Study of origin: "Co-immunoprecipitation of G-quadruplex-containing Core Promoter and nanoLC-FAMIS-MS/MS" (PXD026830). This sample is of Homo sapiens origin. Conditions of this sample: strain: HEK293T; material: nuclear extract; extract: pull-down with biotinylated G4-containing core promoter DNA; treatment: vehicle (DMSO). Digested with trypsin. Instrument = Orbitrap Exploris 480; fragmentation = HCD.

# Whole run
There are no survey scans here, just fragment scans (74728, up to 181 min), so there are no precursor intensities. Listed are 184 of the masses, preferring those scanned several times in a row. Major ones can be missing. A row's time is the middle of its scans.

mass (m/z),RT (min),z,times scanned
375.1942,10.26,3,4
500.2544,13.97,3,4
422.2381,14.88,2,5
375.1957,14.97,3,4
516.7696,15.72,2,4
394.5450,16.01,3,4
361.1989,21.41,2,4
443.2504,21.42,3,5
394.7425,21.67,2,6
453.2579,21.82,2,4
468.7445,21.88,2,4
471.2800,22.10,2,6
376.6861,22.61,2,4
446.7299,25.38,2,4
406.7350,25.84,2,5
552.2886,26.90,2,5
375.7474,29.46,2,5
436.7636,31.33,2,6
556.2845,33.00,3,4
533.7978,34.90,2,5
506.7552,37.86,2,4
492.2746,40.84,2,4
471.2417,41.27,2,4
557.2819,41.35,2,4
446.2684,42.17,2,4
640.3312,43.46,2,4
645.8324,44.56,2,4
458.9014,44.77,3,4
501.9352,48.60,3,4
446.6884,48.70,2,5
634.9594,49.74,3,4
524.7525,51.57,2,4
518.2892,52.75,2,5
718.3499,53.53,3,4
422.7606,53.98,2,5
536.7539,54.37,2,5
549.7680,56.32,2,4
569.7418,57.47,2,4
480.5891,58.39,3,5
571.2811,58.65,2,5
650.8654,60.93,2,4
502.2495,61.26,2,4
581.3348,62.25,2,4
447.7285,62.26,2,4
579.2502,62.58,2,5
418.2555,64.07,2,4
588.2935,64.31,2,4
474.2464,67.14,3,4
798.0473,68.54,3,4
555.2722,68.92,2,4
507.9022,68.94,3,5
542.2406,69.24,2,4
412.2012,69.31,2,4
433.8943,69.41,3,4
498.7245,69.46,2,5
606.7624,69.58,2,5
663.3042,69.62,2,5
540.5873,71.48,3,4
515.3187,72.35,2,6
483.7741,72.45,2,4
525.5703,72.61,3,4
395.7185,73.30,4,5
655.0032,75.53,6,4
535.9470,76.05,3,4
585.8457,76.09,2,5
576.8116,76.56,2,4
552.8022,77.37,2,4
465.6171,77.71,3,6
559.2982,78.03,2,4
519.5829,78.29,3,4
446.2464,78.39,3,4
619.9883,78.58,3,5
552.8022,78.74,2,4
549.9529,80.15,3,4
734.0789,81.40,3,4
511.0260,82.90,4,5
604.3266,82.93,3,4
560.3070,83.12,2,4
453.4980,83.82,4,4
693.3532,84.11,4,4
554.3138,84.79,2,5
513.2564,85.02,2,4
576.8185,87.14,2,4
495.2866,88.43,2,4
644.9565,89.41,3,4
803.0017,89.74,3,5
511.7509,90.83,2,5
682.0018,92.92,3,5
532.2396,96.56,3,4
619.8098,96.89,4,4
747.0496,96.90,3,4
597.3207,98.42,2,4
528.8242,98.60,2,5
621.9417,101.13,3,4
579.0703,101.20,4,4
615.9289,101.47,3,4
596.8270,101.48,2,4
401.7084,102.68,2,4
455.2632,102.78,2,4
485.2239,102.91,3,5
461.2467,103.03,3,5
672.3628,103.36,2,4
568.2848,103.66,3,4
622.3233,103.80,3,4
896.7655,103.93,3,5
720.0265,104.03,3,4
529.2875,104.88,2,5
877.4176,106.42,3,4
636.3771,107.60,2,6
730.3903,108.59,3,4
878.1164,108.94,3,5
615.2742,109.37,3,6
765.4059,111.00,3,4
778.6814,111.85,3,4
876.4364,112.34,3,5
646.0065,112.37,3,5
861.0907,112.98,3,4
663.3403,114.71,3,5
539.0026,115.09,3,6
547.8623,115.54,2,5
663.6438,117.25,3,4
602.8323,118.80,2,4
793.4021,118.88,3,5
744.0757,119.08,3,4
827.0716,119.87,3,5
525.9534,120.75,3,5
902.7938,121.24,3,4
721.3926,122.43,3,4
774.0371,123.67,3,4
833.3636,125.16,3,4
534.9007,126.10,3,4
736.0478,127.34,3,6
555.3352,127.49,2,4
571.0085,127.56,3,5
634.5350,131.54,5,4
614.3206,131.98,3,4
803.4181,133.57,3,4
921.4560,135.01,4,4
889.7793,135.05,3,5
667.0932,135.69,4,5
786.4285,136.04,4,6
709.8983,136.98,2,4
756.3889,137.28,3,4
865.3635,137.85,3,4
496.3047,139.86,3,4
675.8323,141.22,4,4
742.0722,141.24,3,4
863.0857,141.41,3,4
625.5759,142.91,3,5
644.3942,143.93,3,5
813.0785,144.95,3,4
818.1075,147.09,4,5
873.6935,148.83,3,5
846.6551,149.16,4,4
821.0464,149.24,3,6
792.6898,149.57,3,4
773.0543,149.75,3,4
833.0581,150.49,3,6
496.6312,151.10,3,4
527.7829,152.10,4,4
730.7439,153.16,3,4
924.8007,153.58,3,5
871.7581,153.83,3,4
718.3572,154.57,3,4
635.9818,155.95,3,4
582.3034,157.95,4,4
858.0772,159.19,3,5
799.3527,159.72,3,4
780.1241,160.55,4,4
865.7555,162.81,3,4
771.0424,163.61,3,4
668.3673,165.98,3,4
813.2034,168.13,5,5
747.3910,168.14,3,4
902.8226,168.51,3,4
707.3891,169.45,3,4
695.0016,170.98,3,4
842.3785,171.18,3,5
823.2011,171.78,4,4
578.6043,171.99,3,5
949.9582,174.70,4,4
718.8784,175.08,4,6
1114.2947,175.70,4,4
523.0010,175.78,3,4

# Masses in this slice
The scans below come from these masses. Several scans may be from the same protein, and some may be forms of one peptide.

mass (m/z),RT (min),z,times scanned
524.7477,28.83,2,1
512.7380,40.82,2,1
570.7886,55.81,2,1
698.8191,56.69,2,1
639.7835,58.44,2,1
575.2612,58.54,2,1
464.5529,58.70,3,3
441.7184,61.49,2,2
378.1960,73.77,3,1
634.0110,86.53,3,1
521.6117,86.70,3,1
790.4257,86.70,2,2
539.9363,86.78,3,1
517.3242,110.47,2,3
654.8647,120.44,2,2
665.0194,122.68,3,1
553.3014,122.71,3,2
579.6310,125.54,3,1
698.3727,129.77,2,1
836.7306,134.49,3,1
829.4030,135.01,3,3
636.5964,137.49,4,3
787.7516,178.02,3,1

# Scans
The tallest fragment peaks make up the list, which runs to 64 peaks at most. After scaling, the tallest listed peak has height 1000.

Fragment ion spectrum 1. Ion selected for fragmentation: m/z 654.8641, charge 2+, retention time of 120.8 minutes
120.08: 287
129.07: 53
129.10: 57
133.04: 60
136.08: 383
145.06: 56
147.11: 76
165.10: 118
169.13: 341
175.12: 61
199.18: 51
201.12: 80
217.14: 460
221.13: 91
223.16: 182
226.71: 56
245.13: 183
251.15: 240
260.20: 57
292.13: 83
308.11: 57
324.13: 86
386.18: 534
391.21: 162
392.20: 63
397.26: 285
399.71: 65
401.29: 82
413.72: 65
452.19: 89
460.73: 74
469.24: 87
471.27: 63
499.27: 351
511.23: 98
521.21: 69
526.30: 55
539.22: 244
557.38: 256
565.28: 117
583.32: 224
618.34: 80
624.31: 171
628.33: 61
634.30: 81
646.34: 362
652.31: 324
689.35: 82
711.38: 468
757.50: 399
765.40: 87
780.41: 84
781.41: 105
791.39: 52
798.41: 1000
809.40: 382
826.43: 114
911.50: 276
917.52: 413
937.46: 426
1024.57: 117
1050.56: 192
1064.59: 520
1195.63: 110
Ions assigned: {"120.08": "F immonium", "133.04": "C(cam) immonium", "175.12": "y1", "217.14": "a2", "245.13": "b2", "392.20": "b3", "401.29": "y3", "557.38": "y5", "757.50": "y7", "917.52": "y8", "1064.59": "y9", "1195.63": "y10"}
ID: IMFC[Carbamidomethyl]TVGVLLR (confidence 0.99)
Source protein: ATP-dependent RNA helicase A (DHX9, Q08211)

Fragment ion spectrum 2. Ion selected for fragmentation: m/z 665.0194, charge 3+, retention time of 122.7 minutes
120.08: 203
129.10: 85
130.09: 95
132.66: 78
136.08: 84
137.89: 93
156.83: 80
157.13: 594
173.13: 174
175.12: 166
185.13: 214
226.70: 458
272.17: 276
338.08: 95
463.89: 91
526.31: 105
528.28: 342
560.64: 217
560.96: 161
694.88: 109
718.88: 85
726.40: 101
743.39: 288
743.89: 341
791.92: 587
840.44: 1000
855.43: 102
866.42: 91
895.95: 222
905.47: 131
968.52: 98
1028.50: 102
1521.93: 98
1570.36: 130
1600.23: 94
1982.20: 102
Ions assigned: {"157.13": "a2", "175.12": "y1", "185.13": "b2", "526.31": "y4", "726.40": "y6", "743.39": "y13^2", "743.89": "y13^2 isotope", "791.92": "y14^2", "840.44": "y15^2", "855.43": "b8", "895.95": "y16-18^2", "968.52": "y8"}
ID: AIEPPPLDAVIEAEHTLR with a sodium ion in place of a proton (+21.982 Da); the site is not settled (confidence 0.90)
Source protein: ATP-dependent RNA helicase A (DHX9, Q08211)

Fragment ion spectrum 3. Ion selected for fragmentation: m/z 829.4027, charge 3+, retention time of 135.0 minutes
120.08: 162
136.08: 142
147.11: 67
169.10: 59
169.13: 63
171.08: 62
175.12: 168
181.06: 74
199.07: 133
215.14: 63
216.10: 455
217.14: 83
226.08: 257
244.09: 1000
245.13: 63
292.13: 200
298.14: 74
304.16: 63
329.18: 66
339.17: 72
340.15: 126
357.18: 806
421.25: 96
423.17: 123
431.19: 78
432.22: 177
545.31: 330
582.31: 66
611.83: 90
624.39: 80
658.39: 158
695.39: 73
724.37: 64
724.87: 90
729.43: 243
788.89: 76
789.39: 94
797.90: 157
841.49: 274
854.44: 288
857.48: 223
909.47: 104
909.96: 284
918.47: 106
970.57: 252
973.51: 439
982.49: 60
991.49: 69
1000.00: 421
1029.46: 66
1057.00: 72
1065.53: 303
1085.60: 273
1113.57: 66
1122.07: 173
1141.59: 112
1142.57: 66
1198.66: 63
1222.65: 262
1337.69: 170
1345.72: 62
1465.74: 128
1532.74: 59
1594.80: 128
Ions assigned: {"136.08": "Y immonium", "175.12": "y1", "216.10": "a2", "217.14": "int(LM-28)", "226.08": "b2-18", "244.09": "b2", "245.13": "int(LM)", "292.13": "int(YQ)", "304.16": "y2", "329.18": "a3", "339.17": "b3-18", "340.15": "b3-17", "357.18": "b3", "423.17": "int(MYQ)", "432.22": "y3", "545.31": "y4", "611.83": "y10^2", "658.39": "y5", "724.37": "y12-18^2", "724.87": "y12-17^2", "729.43": "y6", "788.89": "y13-18^2", "789.39": "y13-18^2 isotope", "797.90": "y13^2", "854.44": "y14^2", "857.48": "y7", "909.47": "y15-18^2", "909.96": "y15-17^2", "918.47": "y15^2", "970.57": "y8", "991.49": "y16-17^2", "1000.00": "y16^2", "1057.00": "y17-17^2", "1065.53": "y17^2", "1085.60": "y9", "1122.07": "y18^2", "1222.65": "y10", "1337.69": "y11", "1465.74": "y12", "1594.80": "y13"}
ID: NELMYQLEQDHDLQAILQER (confidence 0.99)
Source protein: ATP-dependent RNA helicase A (DHX9, Q08211)

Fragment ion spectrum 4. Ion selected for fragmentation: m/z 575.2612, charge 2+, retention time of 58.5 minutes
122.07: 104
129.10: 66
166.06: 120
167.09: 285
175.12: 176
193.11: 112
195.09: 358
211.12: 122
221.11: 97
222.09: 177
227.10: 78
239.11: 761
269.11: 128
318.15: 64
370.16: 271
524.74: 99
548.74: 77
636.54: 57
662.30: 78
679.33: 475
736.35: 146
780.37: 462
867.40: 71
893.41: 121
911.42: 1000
Ions assigned: {"175.12": "y1", "211.12": "a2", "221.11": "b2-18", "227.10": "b4-18^2", "239.11": "b2", "269.11": "int(HM)", "370.16": "b3", "524.74": "y8^2", "662.30": "y5-17", "679.33": "y5", "780.37": "y6", "911.42": "y7"}
ID: THMTPEMFR (confidence 0.99)
Source protein: ATP-dependent RNA helicase A (DHX9, Q08211)

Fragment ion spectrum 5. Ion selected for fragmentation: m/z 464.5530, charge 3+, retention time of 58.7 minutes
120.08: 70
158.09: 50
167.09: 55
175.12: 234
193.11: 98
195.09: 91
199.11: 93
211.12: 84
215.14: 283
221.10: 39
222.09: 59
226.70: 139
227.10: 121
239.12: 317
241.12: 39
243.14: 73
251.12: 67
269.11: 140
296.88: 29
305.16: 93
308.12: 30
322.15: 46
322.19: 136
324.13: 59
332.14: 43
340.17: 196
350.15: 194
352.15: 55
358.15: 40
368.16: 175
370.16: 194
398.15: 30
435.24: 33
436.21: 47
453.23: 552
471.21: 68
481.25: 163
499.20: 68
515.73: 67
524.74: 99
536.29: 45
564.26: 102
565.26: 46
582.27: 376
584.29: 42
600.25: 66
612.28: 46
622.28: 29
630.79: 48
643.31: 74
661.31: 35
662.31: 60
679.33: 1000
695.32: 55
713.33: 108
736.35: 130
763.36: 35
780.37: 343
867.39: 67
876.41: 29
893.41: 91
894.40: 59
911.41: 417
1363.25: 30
Against scan 4, the neutral mass is about 242.13 Da heavier. Shared peaks include scan 4's y1, y5, y6, y7 and y8^2. Moved by the same mass: scan 4's b2 to 481.25 (b4 here), b3 to 612.28 (b5 here).
Ions assigned: {"120.08": "F immonium", "158.09": "y1-17", "175.12": "y1", "199.11": "int(TP)", "211.12": "int(TH-28)", "215.14": "a2", "221.10": "int(TH-18)", "227.10": "int(PE)", "239.12": "int(TH)", "241.12": "b4^2", "243.14": "b2", "269.11": "int(HM)", "305.16": "y2-17", "322.19": "y2", "340.17": "y5^2", "350.15": "int(ETH-18)", "352.15": "int(THM-18)", "358.15": "int(PEM)", "368.16": "int(ETH)", "370.16": "int(THM)", "436.21": "y3-17", "453.23": "y3", "471.21": "int(THMT)", "481.25": "b4", "499.20": "int(ETHM)", "515.73": "y8-18^2", "524.74": "y8^2", "564.26": "y4-18", "582.27": "y4", "584.29": "a5", "612.28": "b5", "630.79": "y10-18^2", "661.31": "y5-18", "662.31": "y5-17", "679.33": "y5", "695.32": "b6-18", "713.33": "b6", "780.37": "y6", "893.41": "y7-18", "894.40": "y7-17", "911.41": "y7"}
ID: LETHMTPEMFR (confidence 0.99)
Source protein: ATP-dependent RNA helicase A (DHX9, Q08211)

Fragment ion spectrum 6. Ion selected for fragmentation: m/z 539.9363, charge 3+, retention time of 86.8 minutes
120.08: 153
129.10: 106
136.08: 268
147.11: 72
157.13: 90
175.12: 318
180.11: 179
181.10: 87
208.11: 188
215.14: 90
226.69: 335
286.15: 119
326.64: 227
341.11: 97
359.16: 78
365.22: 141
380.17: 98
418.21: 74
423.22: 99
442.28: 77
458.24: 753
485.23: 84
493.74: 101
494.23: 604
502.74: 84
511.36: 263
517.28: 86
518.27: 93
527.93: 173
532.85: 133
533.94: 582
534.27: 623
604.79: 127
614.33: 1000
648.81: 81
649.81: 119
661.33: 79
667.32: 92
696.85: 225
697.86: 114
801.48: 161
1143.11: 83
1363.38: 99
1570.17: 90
Ions assigned: {"175.12": "y1", "208.11": "b2-18", "286.15": "y2-18", "418.21": "y3", "517.28": "y4", "533.94": "parent-18^3", "534.27": "parent-17^3", "604.79": "y10^2", "614.33": "y5", "661.33": "y11^2", "696.85": "y12^2"}
ID: QPAIISQLDPVNER and a calcium ion in place of two protons (+37.947 Da), position not fixed by the fragments (confidence 0.90)
Source protein: ATP-dependent RNA helicase A (DHX9, Q08211)

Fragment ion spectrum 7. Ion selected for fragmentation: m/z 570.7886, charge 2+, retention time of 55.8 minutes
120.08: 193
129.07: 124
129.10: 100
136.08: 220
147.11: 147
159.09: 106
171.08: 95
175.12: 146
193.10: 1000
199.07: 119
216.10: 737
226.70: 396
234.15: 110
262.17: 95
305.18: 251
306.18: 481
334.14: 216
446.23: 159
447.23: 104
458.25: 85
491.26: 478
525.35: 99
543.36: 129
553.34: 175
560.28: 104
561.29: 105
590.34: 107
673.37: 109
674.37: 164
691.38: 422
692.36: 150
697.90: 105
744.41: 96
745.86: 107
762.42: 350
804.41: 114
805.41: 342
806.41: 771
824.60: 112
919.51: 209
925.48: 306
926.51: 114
Ions assigned: {"129.10": "y1-18", "136.08": "Y immonium", "147.11": "y1", "159.09": "W immonium", "199.07": "b2-17", "216.10": "b2", "234.15": "y2", "305.18": "y3", "491.26": "y4", "590.34": "y5", "673.37": "y6-18", "691.38": "y6", "744.41": "y7-18", "762.42": "y7", "925.48": "y8"}
ID: TNYATVWASK (confidence 0.99)
Source protein: ATP-dependent RNA helicase A (DHX9, Q08211)

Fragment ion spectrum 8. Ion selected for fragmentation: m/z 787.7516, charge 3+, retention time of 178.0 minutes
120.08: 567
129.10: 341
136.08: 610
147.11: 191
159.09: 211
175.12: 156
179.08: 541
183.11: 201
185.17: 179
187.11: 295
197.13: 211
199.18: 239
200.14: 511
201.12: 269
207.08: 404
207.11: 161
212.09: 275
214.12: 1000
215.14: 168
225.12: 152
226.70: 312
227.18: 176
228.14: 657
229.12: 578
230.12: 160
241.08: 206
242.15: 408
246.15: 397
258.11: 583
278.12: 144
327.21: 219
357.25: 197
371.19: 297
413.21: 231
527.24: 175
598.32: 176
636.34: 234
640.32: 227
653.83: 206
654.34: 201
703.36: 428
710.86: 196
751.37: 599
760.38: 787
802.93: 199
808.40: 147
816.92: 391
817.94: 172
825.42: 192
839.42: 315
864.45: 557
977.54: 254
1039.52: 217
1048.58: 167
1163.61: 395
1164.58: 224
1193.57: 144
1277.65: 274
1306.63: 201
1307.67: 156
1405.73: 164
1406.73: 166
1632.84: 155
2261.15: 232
Ions assigned: {"214.12": "b2", "228.14": "y2-18", "229.12": "y2-17", "246.15": "y2", "327.21": "b3", "371.19": "int(IQE)", "598.32": "y5-18", "703.36": "b12^2", "751.37": "b13-18^2", "760.38": "b13^2", "808.40": "b14-17^2", "816.92": "b14^2", "864.45": "b15-18^2", "1164.58": "b10", "1277.65": "b11", "1405.73": "b12", "1406.73": "b12 isotope", "1632.84": "b14"}
ID: VNLSQDLEHQLQNIIQELNL (confidence 0.90)
Source protein: ATP-dependent RNA helicase A (DHX9, Q08211)

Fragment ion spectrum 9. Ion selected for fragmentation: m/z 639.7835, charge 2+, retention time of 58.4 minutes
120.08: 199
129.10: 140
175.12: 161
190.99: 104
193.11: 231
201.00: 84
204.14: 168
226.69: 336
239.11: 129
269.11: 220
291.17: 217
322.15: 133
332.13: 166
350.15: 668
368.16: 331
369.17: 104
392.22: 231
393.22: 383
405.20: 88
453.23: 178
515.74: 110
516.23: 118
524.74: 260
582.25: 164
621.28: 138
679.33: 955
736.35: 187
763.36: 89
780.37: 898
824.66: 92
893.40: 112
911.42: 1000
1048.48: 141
Compared with scan 5, this peptide measures about 113.08 Da lighter. Shared peaks include scan 5's y1, y3, y5, y6, y7 and y8^2. Moved by the same mass: scan 5's b4 to 368.16 (b3 here).
Ions assigned: {"120.08": "F immonium", "175.12": "y1", "239.11": "int(TH)", "269.11": "int(HM)", "350.15": "b3-18", "368.16": "b3", "453.23": "y3", "515.74": "y8-18^2", "516.23": "y8-18^2 isotope", "524.74": "y8^2", "679.33": "y5", "780.37": "y6", "893.40": "y7-18", "911.42": "y7", "1048.48": "y8"}
ID: ETHMTPEMFR (confidence 0.99)
Source protein: ATP-dependent RNA helicase A (DHX9, Q08211)

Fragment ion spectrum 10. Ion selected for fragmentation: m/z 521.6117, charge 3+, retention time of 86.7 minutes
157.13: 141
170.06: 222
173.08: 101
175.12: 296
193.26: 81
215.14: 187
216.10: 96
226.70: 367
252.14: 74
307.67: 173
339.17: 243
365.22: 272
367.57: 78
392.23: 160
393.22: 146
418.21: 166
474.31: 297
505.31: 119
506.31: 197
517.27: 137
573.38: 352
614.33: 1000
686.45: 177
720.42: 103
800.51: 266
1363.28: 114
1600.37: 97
Relative to scan 6, this peptide measures about 54.97 Da lighter. Shared peaks include that scan's y1, y3, y4 and y5.
Ions assigned: {"175.12": "y1", "252.14": "a3", "307.67": "y5^2", "365.22": "a4", "393.22": "b4", "418.21": "y3", "506.31": "b5", "517.27": "y4", "614.33": "y5"}
ID: [Gln->pyro-Glu]-QPAIISQLDPVNER (confidence 0.90)
Source protein: ATP-dependent RNA helicase A (DHX9, Q08211)

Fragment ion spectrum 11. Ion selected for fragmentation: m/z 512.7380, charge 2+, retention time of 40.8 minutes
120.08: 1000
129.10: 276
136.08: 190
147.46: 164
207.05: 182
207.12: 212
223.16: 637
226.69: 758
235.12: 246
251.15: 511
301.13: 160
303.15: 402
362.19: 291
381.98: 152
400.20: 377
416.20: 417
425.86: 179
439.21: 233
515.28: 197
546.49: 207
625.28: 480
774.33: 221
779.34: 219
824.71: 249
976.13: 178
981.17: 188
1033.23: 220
Ions assigned: {"120.08": "F immonium", "207.12": "int(PH-28)", "223.16": "a2", "235.12": "int(PH)", "251.15": "b2", "303.15": "y2", "362.19": "b3-18", "400.20": "y3", "625.28": "b5", "774.33": "y6"}
ID: HLEMNPHF (confidence 0.55)
Source protein: ATP-dependent RNA helicase A (DHX9, Q08211), if the peptide is right

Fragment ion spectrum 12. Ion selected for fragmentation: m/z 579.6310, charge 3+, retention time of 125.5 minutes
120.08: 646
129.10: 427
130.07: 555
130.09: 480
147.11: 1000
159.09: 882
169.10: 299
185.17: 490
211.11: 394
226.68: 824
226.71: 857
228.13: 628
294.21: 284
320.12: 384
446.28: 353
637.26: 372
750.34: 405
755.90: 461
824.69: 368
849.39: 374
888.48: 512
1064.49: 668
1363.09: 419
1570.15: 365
Ions assigned: {"129.10": "y1-18", "130.09": "y1-17", "147.11": "y1", "159.09": "W immonium", "211.11": "b2-17", "228.13": "b2", "446.28": "y3", "637.26": "b6", "750.34": "b7", "849.39": "b8", "888.48": "y7"}
ID: VQSDGQIVLVDDWIK and a sodium ion in place of a proton (+21.982 Da), position not fixed by the fragments (confidence 0.40)
Source protein: ATP-dependent RNA helicase A (DHX9, Q08211), if the peptide is right

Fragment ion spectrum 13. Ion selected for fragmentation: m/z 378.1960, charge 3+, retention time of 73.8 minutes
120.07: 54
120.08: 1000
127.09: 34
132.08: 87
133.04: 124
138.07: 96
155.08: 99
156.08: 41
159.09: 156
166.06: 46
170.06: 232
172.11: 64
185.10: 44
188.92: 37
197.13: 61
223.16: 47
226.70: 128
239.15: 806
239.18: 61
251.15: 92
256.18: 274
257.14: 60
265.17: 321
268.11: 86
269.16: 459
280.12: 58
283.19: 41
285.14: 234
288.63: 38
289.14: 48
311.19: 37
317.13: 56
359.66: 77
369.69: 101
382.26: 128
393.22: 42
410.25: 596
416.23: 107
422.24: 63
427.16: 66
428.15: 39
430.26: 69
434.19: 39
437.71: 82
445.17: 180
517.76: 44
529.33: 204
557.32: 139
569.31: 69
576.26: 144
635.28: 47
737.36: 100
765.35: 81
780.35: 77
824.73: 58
Ions assigned: {"120.08": "F immonium", "127.09": "int(PG-28)", "133.04": "C(cam) immonium", "155.08": "int(PG)", "239.15": "b2-17", "251.15": "y2-18", "256.18": "b2", "257.14": "int(FH-28)", "269.16": "y2", "285.14": "int(FH)", "288.63": "y4^2", "311.19": "int(RPG)", "382.26": "a4", "393.22": "b4-17", "410.25": "b4", "416.23": "y3", "445.17": "int(C[Carbamidomethyl]FH)", "529.33": "a5", "557.32": "b5", "576.26": "y4", "780.35": "y6"}
ID: VRPGFC[Carbamidomethyl]FHL (confidence 0.99)
Source protein: ATP-dependent RNA helicase A (DHX9, Q08211)

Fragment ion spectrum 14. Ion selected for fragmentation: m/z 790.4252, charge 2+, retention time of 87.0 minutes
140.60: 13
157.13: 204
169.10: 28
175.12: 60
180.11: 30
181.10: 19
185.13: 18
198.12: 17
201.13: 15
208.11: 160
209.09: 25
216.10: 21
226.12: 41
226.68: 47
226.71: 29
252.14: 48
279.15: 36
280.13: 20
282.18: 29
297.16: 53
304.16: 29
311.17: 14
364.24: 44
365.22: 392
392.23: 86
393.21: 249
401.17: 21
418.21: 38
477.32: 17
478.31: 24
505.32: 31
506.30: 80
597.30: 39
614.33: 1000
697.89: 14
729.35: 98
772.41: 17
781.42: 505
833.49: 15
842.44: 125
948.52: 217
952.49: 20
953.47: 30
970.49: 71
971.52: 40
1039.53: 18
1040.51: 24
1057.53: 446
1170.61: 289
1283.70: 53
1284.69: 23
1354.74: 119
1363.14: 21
Relative to scan 10, this peptide measures about 17.02 Da heavier. Shared peaks include scan 10's y1, y3 and y5.
Ions assigned: {"157.13": "int(AI-28)", "169.10": "int(PA)", "175.12": "y1", "185.13": "int(AI)", "198.12": "a2", "201.13": "int(IS)", "208.11": "b2-18", "209.09": "b2-17", "216.10": "int(SQ)", "226.12": "b2", "279.15": "b3-18", "280.13": "b3-17", "282.18": "int(PAI)", "297.16": "b3", "304.16": "y2", "311.17": "int(PVN)", "392.23": "b4-18", "393.21": "b4-17", "418.21": "y3", "505.32": "b5-18", "506.30": "b5-17", "597.30": "y5-17", "614.33": "y5", "729.35": "y6", "781.42": "parent-18^2", "833.49": "b8-18", "842.44": "y7", "948.52": "b9-18", "952.49": "y8-18", "953.47": "y8-17", "970.49": "y8", "1039.53": "y9-18", "1040.51": "y9-17", "1057.53": "y9", "1170.61": "y10", "1283.70": "y11", "1354.74": "y12"}
ID: QPAIISQLDPVNER (confidence 0.99)
Source protein: ATP-dependent RNA helicase A (DHX9, Q08211)

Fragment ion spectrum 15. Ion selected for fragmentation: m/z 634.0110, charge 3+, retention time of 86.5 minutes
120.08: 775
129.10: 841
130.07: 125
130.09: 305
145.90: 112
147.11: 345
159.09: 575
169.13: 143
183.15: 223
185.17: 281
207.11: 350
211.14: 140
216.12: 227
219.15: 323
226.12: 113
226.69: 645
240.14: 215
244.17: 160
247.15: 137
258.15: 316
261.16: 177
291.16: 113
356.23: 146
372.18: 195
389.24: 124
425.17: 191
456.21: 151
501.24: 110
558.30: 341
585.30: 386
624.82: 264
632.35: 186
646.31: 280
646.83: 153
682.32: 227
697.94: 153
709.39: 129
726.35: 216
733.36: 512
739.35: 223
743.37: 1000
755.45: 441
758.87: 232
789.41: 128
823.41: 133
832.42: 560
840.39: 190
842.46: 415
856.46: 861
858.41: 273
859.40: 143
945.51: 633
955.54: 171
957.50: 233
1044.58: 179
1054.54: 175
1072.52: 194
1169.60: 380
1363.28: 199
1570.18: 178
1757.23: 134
Ions assigned: {"129.10": "y1-18", "130.09": "y1-17", "147.11": "y1", "159.09": "W immonium", "211.14": "b2-17", "356.23": "b3", "372.18": "b7^2", "558.30": "b5", "726.35": "b7-17", "733.36": "y5", "743.37": "b7", "832.42": "y6", "856.46": "b8", "945.51": "y7", "955.54": "b9", "1044.58": "y8"}
ID: KVQSDGQIVLVD[Carbamidomethyl]DWIK (confidence 0.35) / KVQSDGQIVLVDD[Carbamidomethyl]WIK (confidence 0.35)
The site of the modification is ambiguous.
Source protein: ATP-dependent RNA helicase A (DHX9, Q08211), if the peptide is right

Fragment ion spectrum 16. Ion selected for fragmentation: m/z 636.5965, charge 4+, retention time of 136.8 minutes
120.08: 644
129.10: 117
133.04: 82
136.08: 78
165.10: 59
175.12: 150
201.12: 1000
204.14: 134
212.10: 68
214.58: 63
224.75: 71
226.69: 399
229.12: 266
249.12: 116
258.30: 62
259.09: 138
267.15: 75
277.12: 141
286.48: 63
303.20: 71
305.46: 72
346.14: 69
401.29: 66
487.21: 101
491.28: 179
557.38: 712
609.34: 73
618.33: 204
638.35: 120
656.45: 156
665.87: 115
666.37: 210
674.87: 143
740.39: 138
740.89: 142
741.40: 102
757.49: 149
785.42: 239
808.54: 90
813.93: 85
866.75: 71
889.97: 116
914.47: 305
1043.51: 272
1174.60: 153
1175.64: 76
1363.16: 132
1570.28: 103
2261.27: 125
Relative to scan 1, the neutral mass is about 1234.64 Da heavier. Shared peaks include scan 1's y1, y3, y5 and y7.
Ions assigned: {"120.08": "F immonium", "133.04": "C(cam) immonium", "175.12": "y1", "249.12": "a2", "277.12": "b2", "346.14": "b3-18", "401.29": "y3", "557.38": "y5", "609.34": "b11-18^2", "618.33": "b11^2", "656.45": "y6", "665.87": "b12-18^2", "666.37": "b12-17^2", "674.87": "b12^2", "740.39": "b13^2", "740.89": "b13^2 isotope", "757.49": "y7", "813.93": "b14^2"}
ID: FESILPRPHASIMFC[Carbamidomethyl]TVGVLLR (confidence 0.90)
Source protein: ATP-dependent RNA helicase A (DHX9, Q08211)

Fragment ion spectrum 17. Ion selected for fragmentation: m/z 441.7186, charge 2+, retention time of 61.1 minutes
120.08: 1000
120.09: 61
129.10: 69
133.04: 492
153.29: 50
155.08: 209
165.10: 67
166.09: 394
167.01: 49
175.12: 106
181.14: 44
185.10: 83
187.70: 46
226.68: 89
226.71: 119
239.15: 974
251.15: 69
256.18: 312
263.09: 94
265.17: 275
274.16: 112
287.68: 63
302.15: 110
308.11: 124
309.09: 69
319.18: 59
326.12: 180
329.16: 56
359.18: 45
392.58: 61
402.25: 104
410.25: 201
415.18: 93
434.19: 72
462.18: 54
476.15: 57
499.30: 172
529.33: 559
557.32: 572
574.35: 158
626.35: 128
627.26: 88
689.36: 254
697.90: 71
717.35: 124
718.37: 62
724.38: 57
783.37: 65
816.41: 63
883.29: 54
Relative to scan 13, this peptide measures about 250.14 Da lighter. Recurring here: that scan's b2, b4 and b5. Shifted by that mass: scan 13's y3 to 166.09 (y1 here), y4 to 326.12 (y2 here).
Ions assigned: {"120.08": "F immonium", "133.04": "C(cam) immonium", "155.08": "int(PG)", "166.09": "y1", "239.15": "b2-17", "256.18": "b2", "302.15": "int(PGF)", "308.11": "y2-18", "326.12": "y2", "359.18": "b6^2", "410.25": "b4", "462.18": "int(PGFC[Carbamidomethyl])", "529.33": "a5", "557.32": "b5", "627.26": "y5", "689.36": "a6", "717.35": "b6"}
ID: VRPGFC[Carbamidomethyl]F (confidence 0.95)
Source protein: ATP-dependent RNA helicase A (DHX9, Q08211)

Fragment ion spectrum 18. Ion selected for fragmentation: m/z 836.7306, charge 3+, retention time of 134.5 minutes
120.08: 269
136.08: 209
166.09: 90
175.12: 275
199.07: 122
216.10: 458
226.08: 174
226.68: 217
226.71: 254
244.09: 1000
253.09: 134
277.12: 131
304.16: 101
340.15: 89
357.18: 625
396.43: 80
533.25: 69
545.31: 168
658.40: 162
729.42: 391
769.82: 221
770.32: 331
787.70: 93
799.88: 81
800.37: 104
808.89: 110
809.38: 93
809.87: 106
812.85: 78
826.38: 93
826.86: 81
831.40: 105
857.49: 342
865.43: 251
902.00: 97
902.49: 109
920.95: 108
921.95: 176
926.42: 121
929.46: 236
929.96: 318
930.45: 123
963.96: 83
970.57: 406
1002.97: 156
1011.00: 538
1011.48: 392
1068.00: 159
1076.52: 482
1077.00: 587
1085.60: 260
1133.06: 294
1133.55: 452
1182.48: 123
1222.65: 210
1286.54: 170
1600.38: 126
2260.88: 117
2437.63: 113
Compared with scan 3, this peptide measures about 21.98 Da heavier. The peaks in common include that scan's y2, y4, y5, y6, y7, y8, y9 and y10. Moved by the same mass, divided by the ion's charge: that scan's y13^2 to 808.89, y14^2 to 865.43, y15^2 to 929.46, y16^2 to 1011.00, y17^2 to 1076.52.
Ions assigned: {"136.08": "Y immonium", "175.12": "y1", "216.10": "a2", "226.08": "b2-18", "244.09": "b2", "253.09": "int(DH)", "304.16": "y2", "340.15": "b3-17", "357.18": "b3", "545.31": "y4", "658.40": "y5", "729.42": "y6", "769.82": "b12^2", "770.32": "b12^2 isotope", "799.88": "y13-18^2", "800.37": "y13-17^2", "808.89": "y13^2", "857.49": "y7", "865.43": "y14^2", "920.95": "y15-17^2", "929.46": "y15^2", "929.96": "y15^2 isotope", "970.57": "y8", "1011.00": "y16^2", "1068.00": "y17-17^2", "1076.52": "y17^2", "1085.60": "y9", "1133.06": "y18^2", "1222.65": "y10", "1286.54": "b10"}
ID: NELMYQLEQDHDLQAILQER + a sodium ion in place of a proton (+21.982 Da) (site open) (confidence 0.90)
Source protein: ATP-dependent RNA helicase A (DHX9, Q08211)

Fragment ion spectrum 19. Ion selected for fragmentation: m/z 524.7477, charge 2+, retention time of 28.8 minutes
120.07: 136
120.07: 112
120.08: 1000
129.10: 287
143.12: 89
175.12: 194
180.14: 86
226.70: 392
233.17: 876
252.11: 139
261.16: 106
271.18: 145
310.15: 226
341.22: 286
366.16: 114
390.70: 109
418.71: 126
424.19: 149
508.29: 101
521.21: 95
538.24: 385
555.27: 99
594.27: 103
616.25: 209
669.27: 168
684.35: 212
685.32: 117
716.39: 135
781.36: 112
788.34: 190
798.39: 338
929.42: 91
Ions assigned: {"120.07": "y1", "120.08": "F immonium", "233.17": "a2", "252.11": "int(HN)", "261.16": "b2", "310.15": "int(TAH)", "366.16": "int(HNN)", "390.70": "b7-18^2", "424.19": "int(TAHN)", "616.25": "y5", "669.27": "y6-18", "684.35": "b6", "781.36": "b7-17", "788.34": "y7", "798.39": "b7"}
ID: LFTAHNNMT (confidence 0.98)
Source protein: ATP-dependent RNA helicase A (DHX9, Q08211)

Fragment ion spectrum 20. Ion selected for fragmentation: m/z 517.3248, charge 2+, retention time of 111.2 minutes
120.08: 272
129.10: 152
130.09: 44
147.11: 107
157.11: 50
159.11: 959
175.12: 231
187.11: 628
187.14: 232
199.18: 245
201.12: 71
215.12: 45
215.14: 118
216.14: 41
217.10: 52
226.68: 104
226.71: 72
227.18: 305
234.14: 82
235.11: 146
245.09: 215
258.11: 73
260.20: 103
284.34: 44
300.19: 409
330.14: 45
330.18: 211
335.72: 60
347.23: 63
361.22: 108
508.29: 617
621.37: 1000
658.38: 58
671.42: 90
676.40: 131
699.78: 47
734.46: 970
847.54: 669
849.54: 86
Ions assigned: {"120.08": "F immonium", "159.11": "a2", "175.12": "y1", "187.11": "b2", "199.18": "int(IL-28)", "217.10": "int(FS-18)", "227.18": "int(IL)", "235.11": "int(FS)", "300.19": "b3", "361.22": "y3", "508.29": "y4", "621.37": "y5", "734.46": "y6", "847.54": "y7"}
ID: SVILIFSVR (confidence 0.99)
Source protein: YTH domain-containing protein 1 (YTHDC1, Q96MU7)

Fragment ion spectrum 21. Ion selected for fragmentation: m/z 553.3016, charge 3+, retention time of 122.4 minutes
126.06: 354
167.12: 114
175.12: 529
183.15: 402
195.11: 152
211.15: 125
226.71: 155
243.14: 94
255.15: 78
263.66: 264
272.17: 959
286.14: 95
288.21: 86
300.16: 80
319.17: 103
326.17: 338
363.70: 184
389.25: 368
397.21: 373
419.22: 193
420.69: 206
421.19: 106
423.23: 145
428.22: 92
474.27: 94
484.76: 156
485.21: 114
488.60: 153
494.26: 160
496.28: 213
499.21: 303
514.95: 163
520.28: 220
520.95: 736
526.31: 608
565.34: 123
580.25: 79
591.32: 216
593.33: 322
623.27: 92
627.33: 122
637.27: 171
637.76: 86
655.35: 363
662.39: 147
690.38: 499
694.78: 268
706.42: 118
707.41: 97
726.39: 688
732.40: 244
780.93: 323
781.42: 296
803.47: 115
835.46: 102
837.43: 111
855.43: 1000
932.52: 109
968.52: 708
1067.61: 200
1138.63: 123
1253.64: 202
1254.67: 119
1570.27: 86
Relative to scan 2, the neutral mass is about 335.15 Da lighter. Shared peaks include scan 2's y1, y4, y6 and y8. Shifted by that mass: that scan's b8 to 520.28 (b5 here).
Ions assigned: {"167.12": "a2", "175.12": "y1", "183.15": "int(PL-28)", "195.11": "b2", "211.15": "int(PL)", "243.14": "int(IE)", "255.15": "y4-17^2", "263.66": "y4^2", "286.14": "int(DAV)", "288.21": "y2", "300.16": "int(LDA)", "319.17": "y5-18^2", "326.17": "int(PLD)", "363.70": "y6^2", "389.25": "y3", "397.21": "int(PLDA)", "419.22": "y7-18^2", "423.23": "int(PPLD)", "428.22": "y7^2", "484.76": "y8^2", "488.60": "y13^3", "494.26": "int(PPLDA)", "496.28": "int(PLDAV)", "520.28": "b5", "520.95": "y14^3", "526.31": "y4", "591.32": "b6", "593.33": "int(PPLDAV)", "627.33": "y11^2", "655.35": "y5", "662.39": "a7", "690.38": "b7", "726.39": "y6", "732.40": "y13^2", "780.93": "y14^2", "803.47": "b8", "837.43": "y7-18", "855.43": "y7", "932.52": "b9", "968.52": "y8", "1138.63": "y10", "1253.64": "y11"}
ID: PPPLDAVIEAEHTLR (confidence 0.99)
Source protein: ATP-dependent RNA helicase A (DHX9, Q08211)

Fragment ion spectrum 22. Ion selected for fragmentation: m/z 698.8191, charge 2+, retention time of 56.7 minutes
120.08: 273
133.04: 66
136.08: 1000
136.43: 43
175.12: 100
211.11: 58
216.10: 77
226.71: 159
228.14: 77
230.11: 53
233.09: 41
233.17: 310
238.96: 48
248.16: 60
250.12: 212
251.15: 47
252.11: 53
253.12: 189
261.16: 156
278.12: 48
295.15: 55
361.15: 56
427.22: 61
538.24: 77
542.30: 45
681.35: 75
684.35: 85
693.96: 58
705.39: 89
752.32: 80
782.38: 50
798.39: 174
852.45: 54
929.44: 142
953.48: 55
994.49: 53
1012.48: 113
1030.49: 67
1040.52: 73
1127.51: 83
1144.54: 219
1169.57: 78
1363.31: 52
Compared with scan 19, this peptide measures about 348.14 Da heavier. The peaks in common include that scan's b2, b6 and b7.
Ions assigned: {"120.08": "F immonium", "136.08": "Y immonium", "216.10": "int(TN)", "233.17": "a2", "250.12": "int(NY-28)", "252.11": "int(HN)", "253.12": "y2", "261.16": "b2", "278.12": "int(NY)", "684.35": "b6", "798.39": "b7", "929.44": "b8", "1012.48": "b9-18", "1030.49": "b9", "1127.51": "b10-17", "1144.54": "b10"}
ID: LFTAHNNMTNYA (confidence 0.99)
Source protein: ATP-dependent RNA helicase A (DHX9, Q08211)

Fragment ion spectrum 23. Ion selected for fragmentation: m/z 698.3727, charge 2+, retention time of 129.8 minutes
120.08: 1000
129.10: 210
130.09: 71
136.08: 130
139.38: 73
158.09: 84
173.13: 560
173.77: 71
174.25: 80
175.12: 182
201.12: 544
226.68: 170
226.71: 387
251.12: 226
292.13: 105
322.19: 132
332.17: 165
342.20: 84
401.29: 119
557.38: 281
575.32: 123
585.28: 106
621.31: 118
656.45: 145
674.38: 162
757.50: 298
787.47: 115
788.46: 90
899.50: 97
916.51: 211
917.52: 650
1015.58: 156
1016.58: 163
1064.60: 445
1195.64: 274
Compared with scan 1, this peptide measures about 87.02 Da heavier. Recurring here: scan 1's y1, y3, y5, y7, y8, y9 and y10.
Ions assigned: {"120.08": "F immonium", "158.09": "y1-17", "173.13": "a2", "175.12": "y1", "201.12": "b2", "332.17": "b3", "401.29": "y3", "557.38": "y5", "656.45": "y6", "757.50": "y7", "917.52": "y8", "1064.60": "y9", "1195.64": "y10"}
ID: SIMFC[Carbamidomethyl]TVGVLLR (confidence 0.90)
Source protein: ATP-dependent RNA helicase A (DHX9, Q08211)

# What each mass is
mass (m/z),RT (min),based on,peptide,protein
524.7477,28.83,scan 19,LFTAHNNMT,DHX9
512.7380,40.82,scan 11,HLEMNPHF (uncertain),"DHX9, if the peptide is right"
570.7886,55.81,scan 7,TNYATVWASK,DHX9
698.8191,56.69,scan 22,LFTAHNNMTNYA,DHX9
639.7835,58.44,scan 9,ETHMTPEMFR,DHX9
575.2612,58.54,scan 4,THMTPEMFR,DHX9
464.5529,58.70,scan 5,LETHMTPEMFR,DHX9
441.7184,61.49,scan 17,VRPGFC[Carbamidomethyl]F,DHX9
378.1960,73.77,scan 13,VRPGFC[Carbamidomethyl]FHL,DHX9
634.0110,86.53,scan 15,KVQSDGQIVLVD[Carbamidomethyl]DWIK (only a guess),"DHX9, if the peptide is right"
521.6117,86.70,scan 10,[Gln->pyro-Glu]-QPAIISQLDPVNER,DHX9
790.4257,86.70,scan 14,QPAIISQLDPVNER,DHX9
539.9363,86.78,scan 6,"QPAIISQLDPVNER, carrying a calcium ion in place of two protons (+37.947 Da) at an undetermined site",DHX9
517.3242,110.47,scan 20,SVILIFSVR,YTHDC1
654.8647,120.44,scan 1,IMFC[Carbamidomethyl]TVGVLLR,DHX9
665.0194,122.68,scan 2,AIEPPPLDAVIEAEHTLR + a sodium ion in place of a proton (+21.982 Da) (site open),DHX9
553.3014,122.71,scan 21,PPPLDAVIEAEHTLR,DHX9
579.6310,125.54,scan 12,VQSDGQIVLVDDWIK with a sodium ion in place of a proton (+21.982 Da); the site is not settled (only a guess),"DHX9, if the peptide is right"
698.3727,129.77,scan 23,SIMFC[Carbamidomethyl]TVGVLLR,DHX9
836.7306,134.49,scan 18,NELMYQLEQDHDLQAILQER with a sodium ion in place of a proton (+21.982 Da); the site is not settled,DHX9
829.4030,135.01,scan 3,NELMYQLEQDHDLQAILQER,DHX9
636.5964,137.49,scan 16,FESILPRPHASIMFC[Carbamidomethyl]TVGVLLR,DHX9
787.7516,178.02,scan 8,VNLSQDLEHQLQNIIQELNL,DHX9

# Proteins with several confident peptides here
- Scans 1, 2, 3, 4, 5, 6, 7, 8, 9, 10, 13, 14, 16, 17, 18, 19, 21, 22 and 23: 16 peptides of ATP-dependent RNA helicase A (DHX9, Q08211). These scans cover residues 276-295, 366-385, 475-496, 738-755, 768-776, 785-795, 820-837 and 1117-1130 of its 1270 residues. Scans 11, 12 and 15 may belong here too.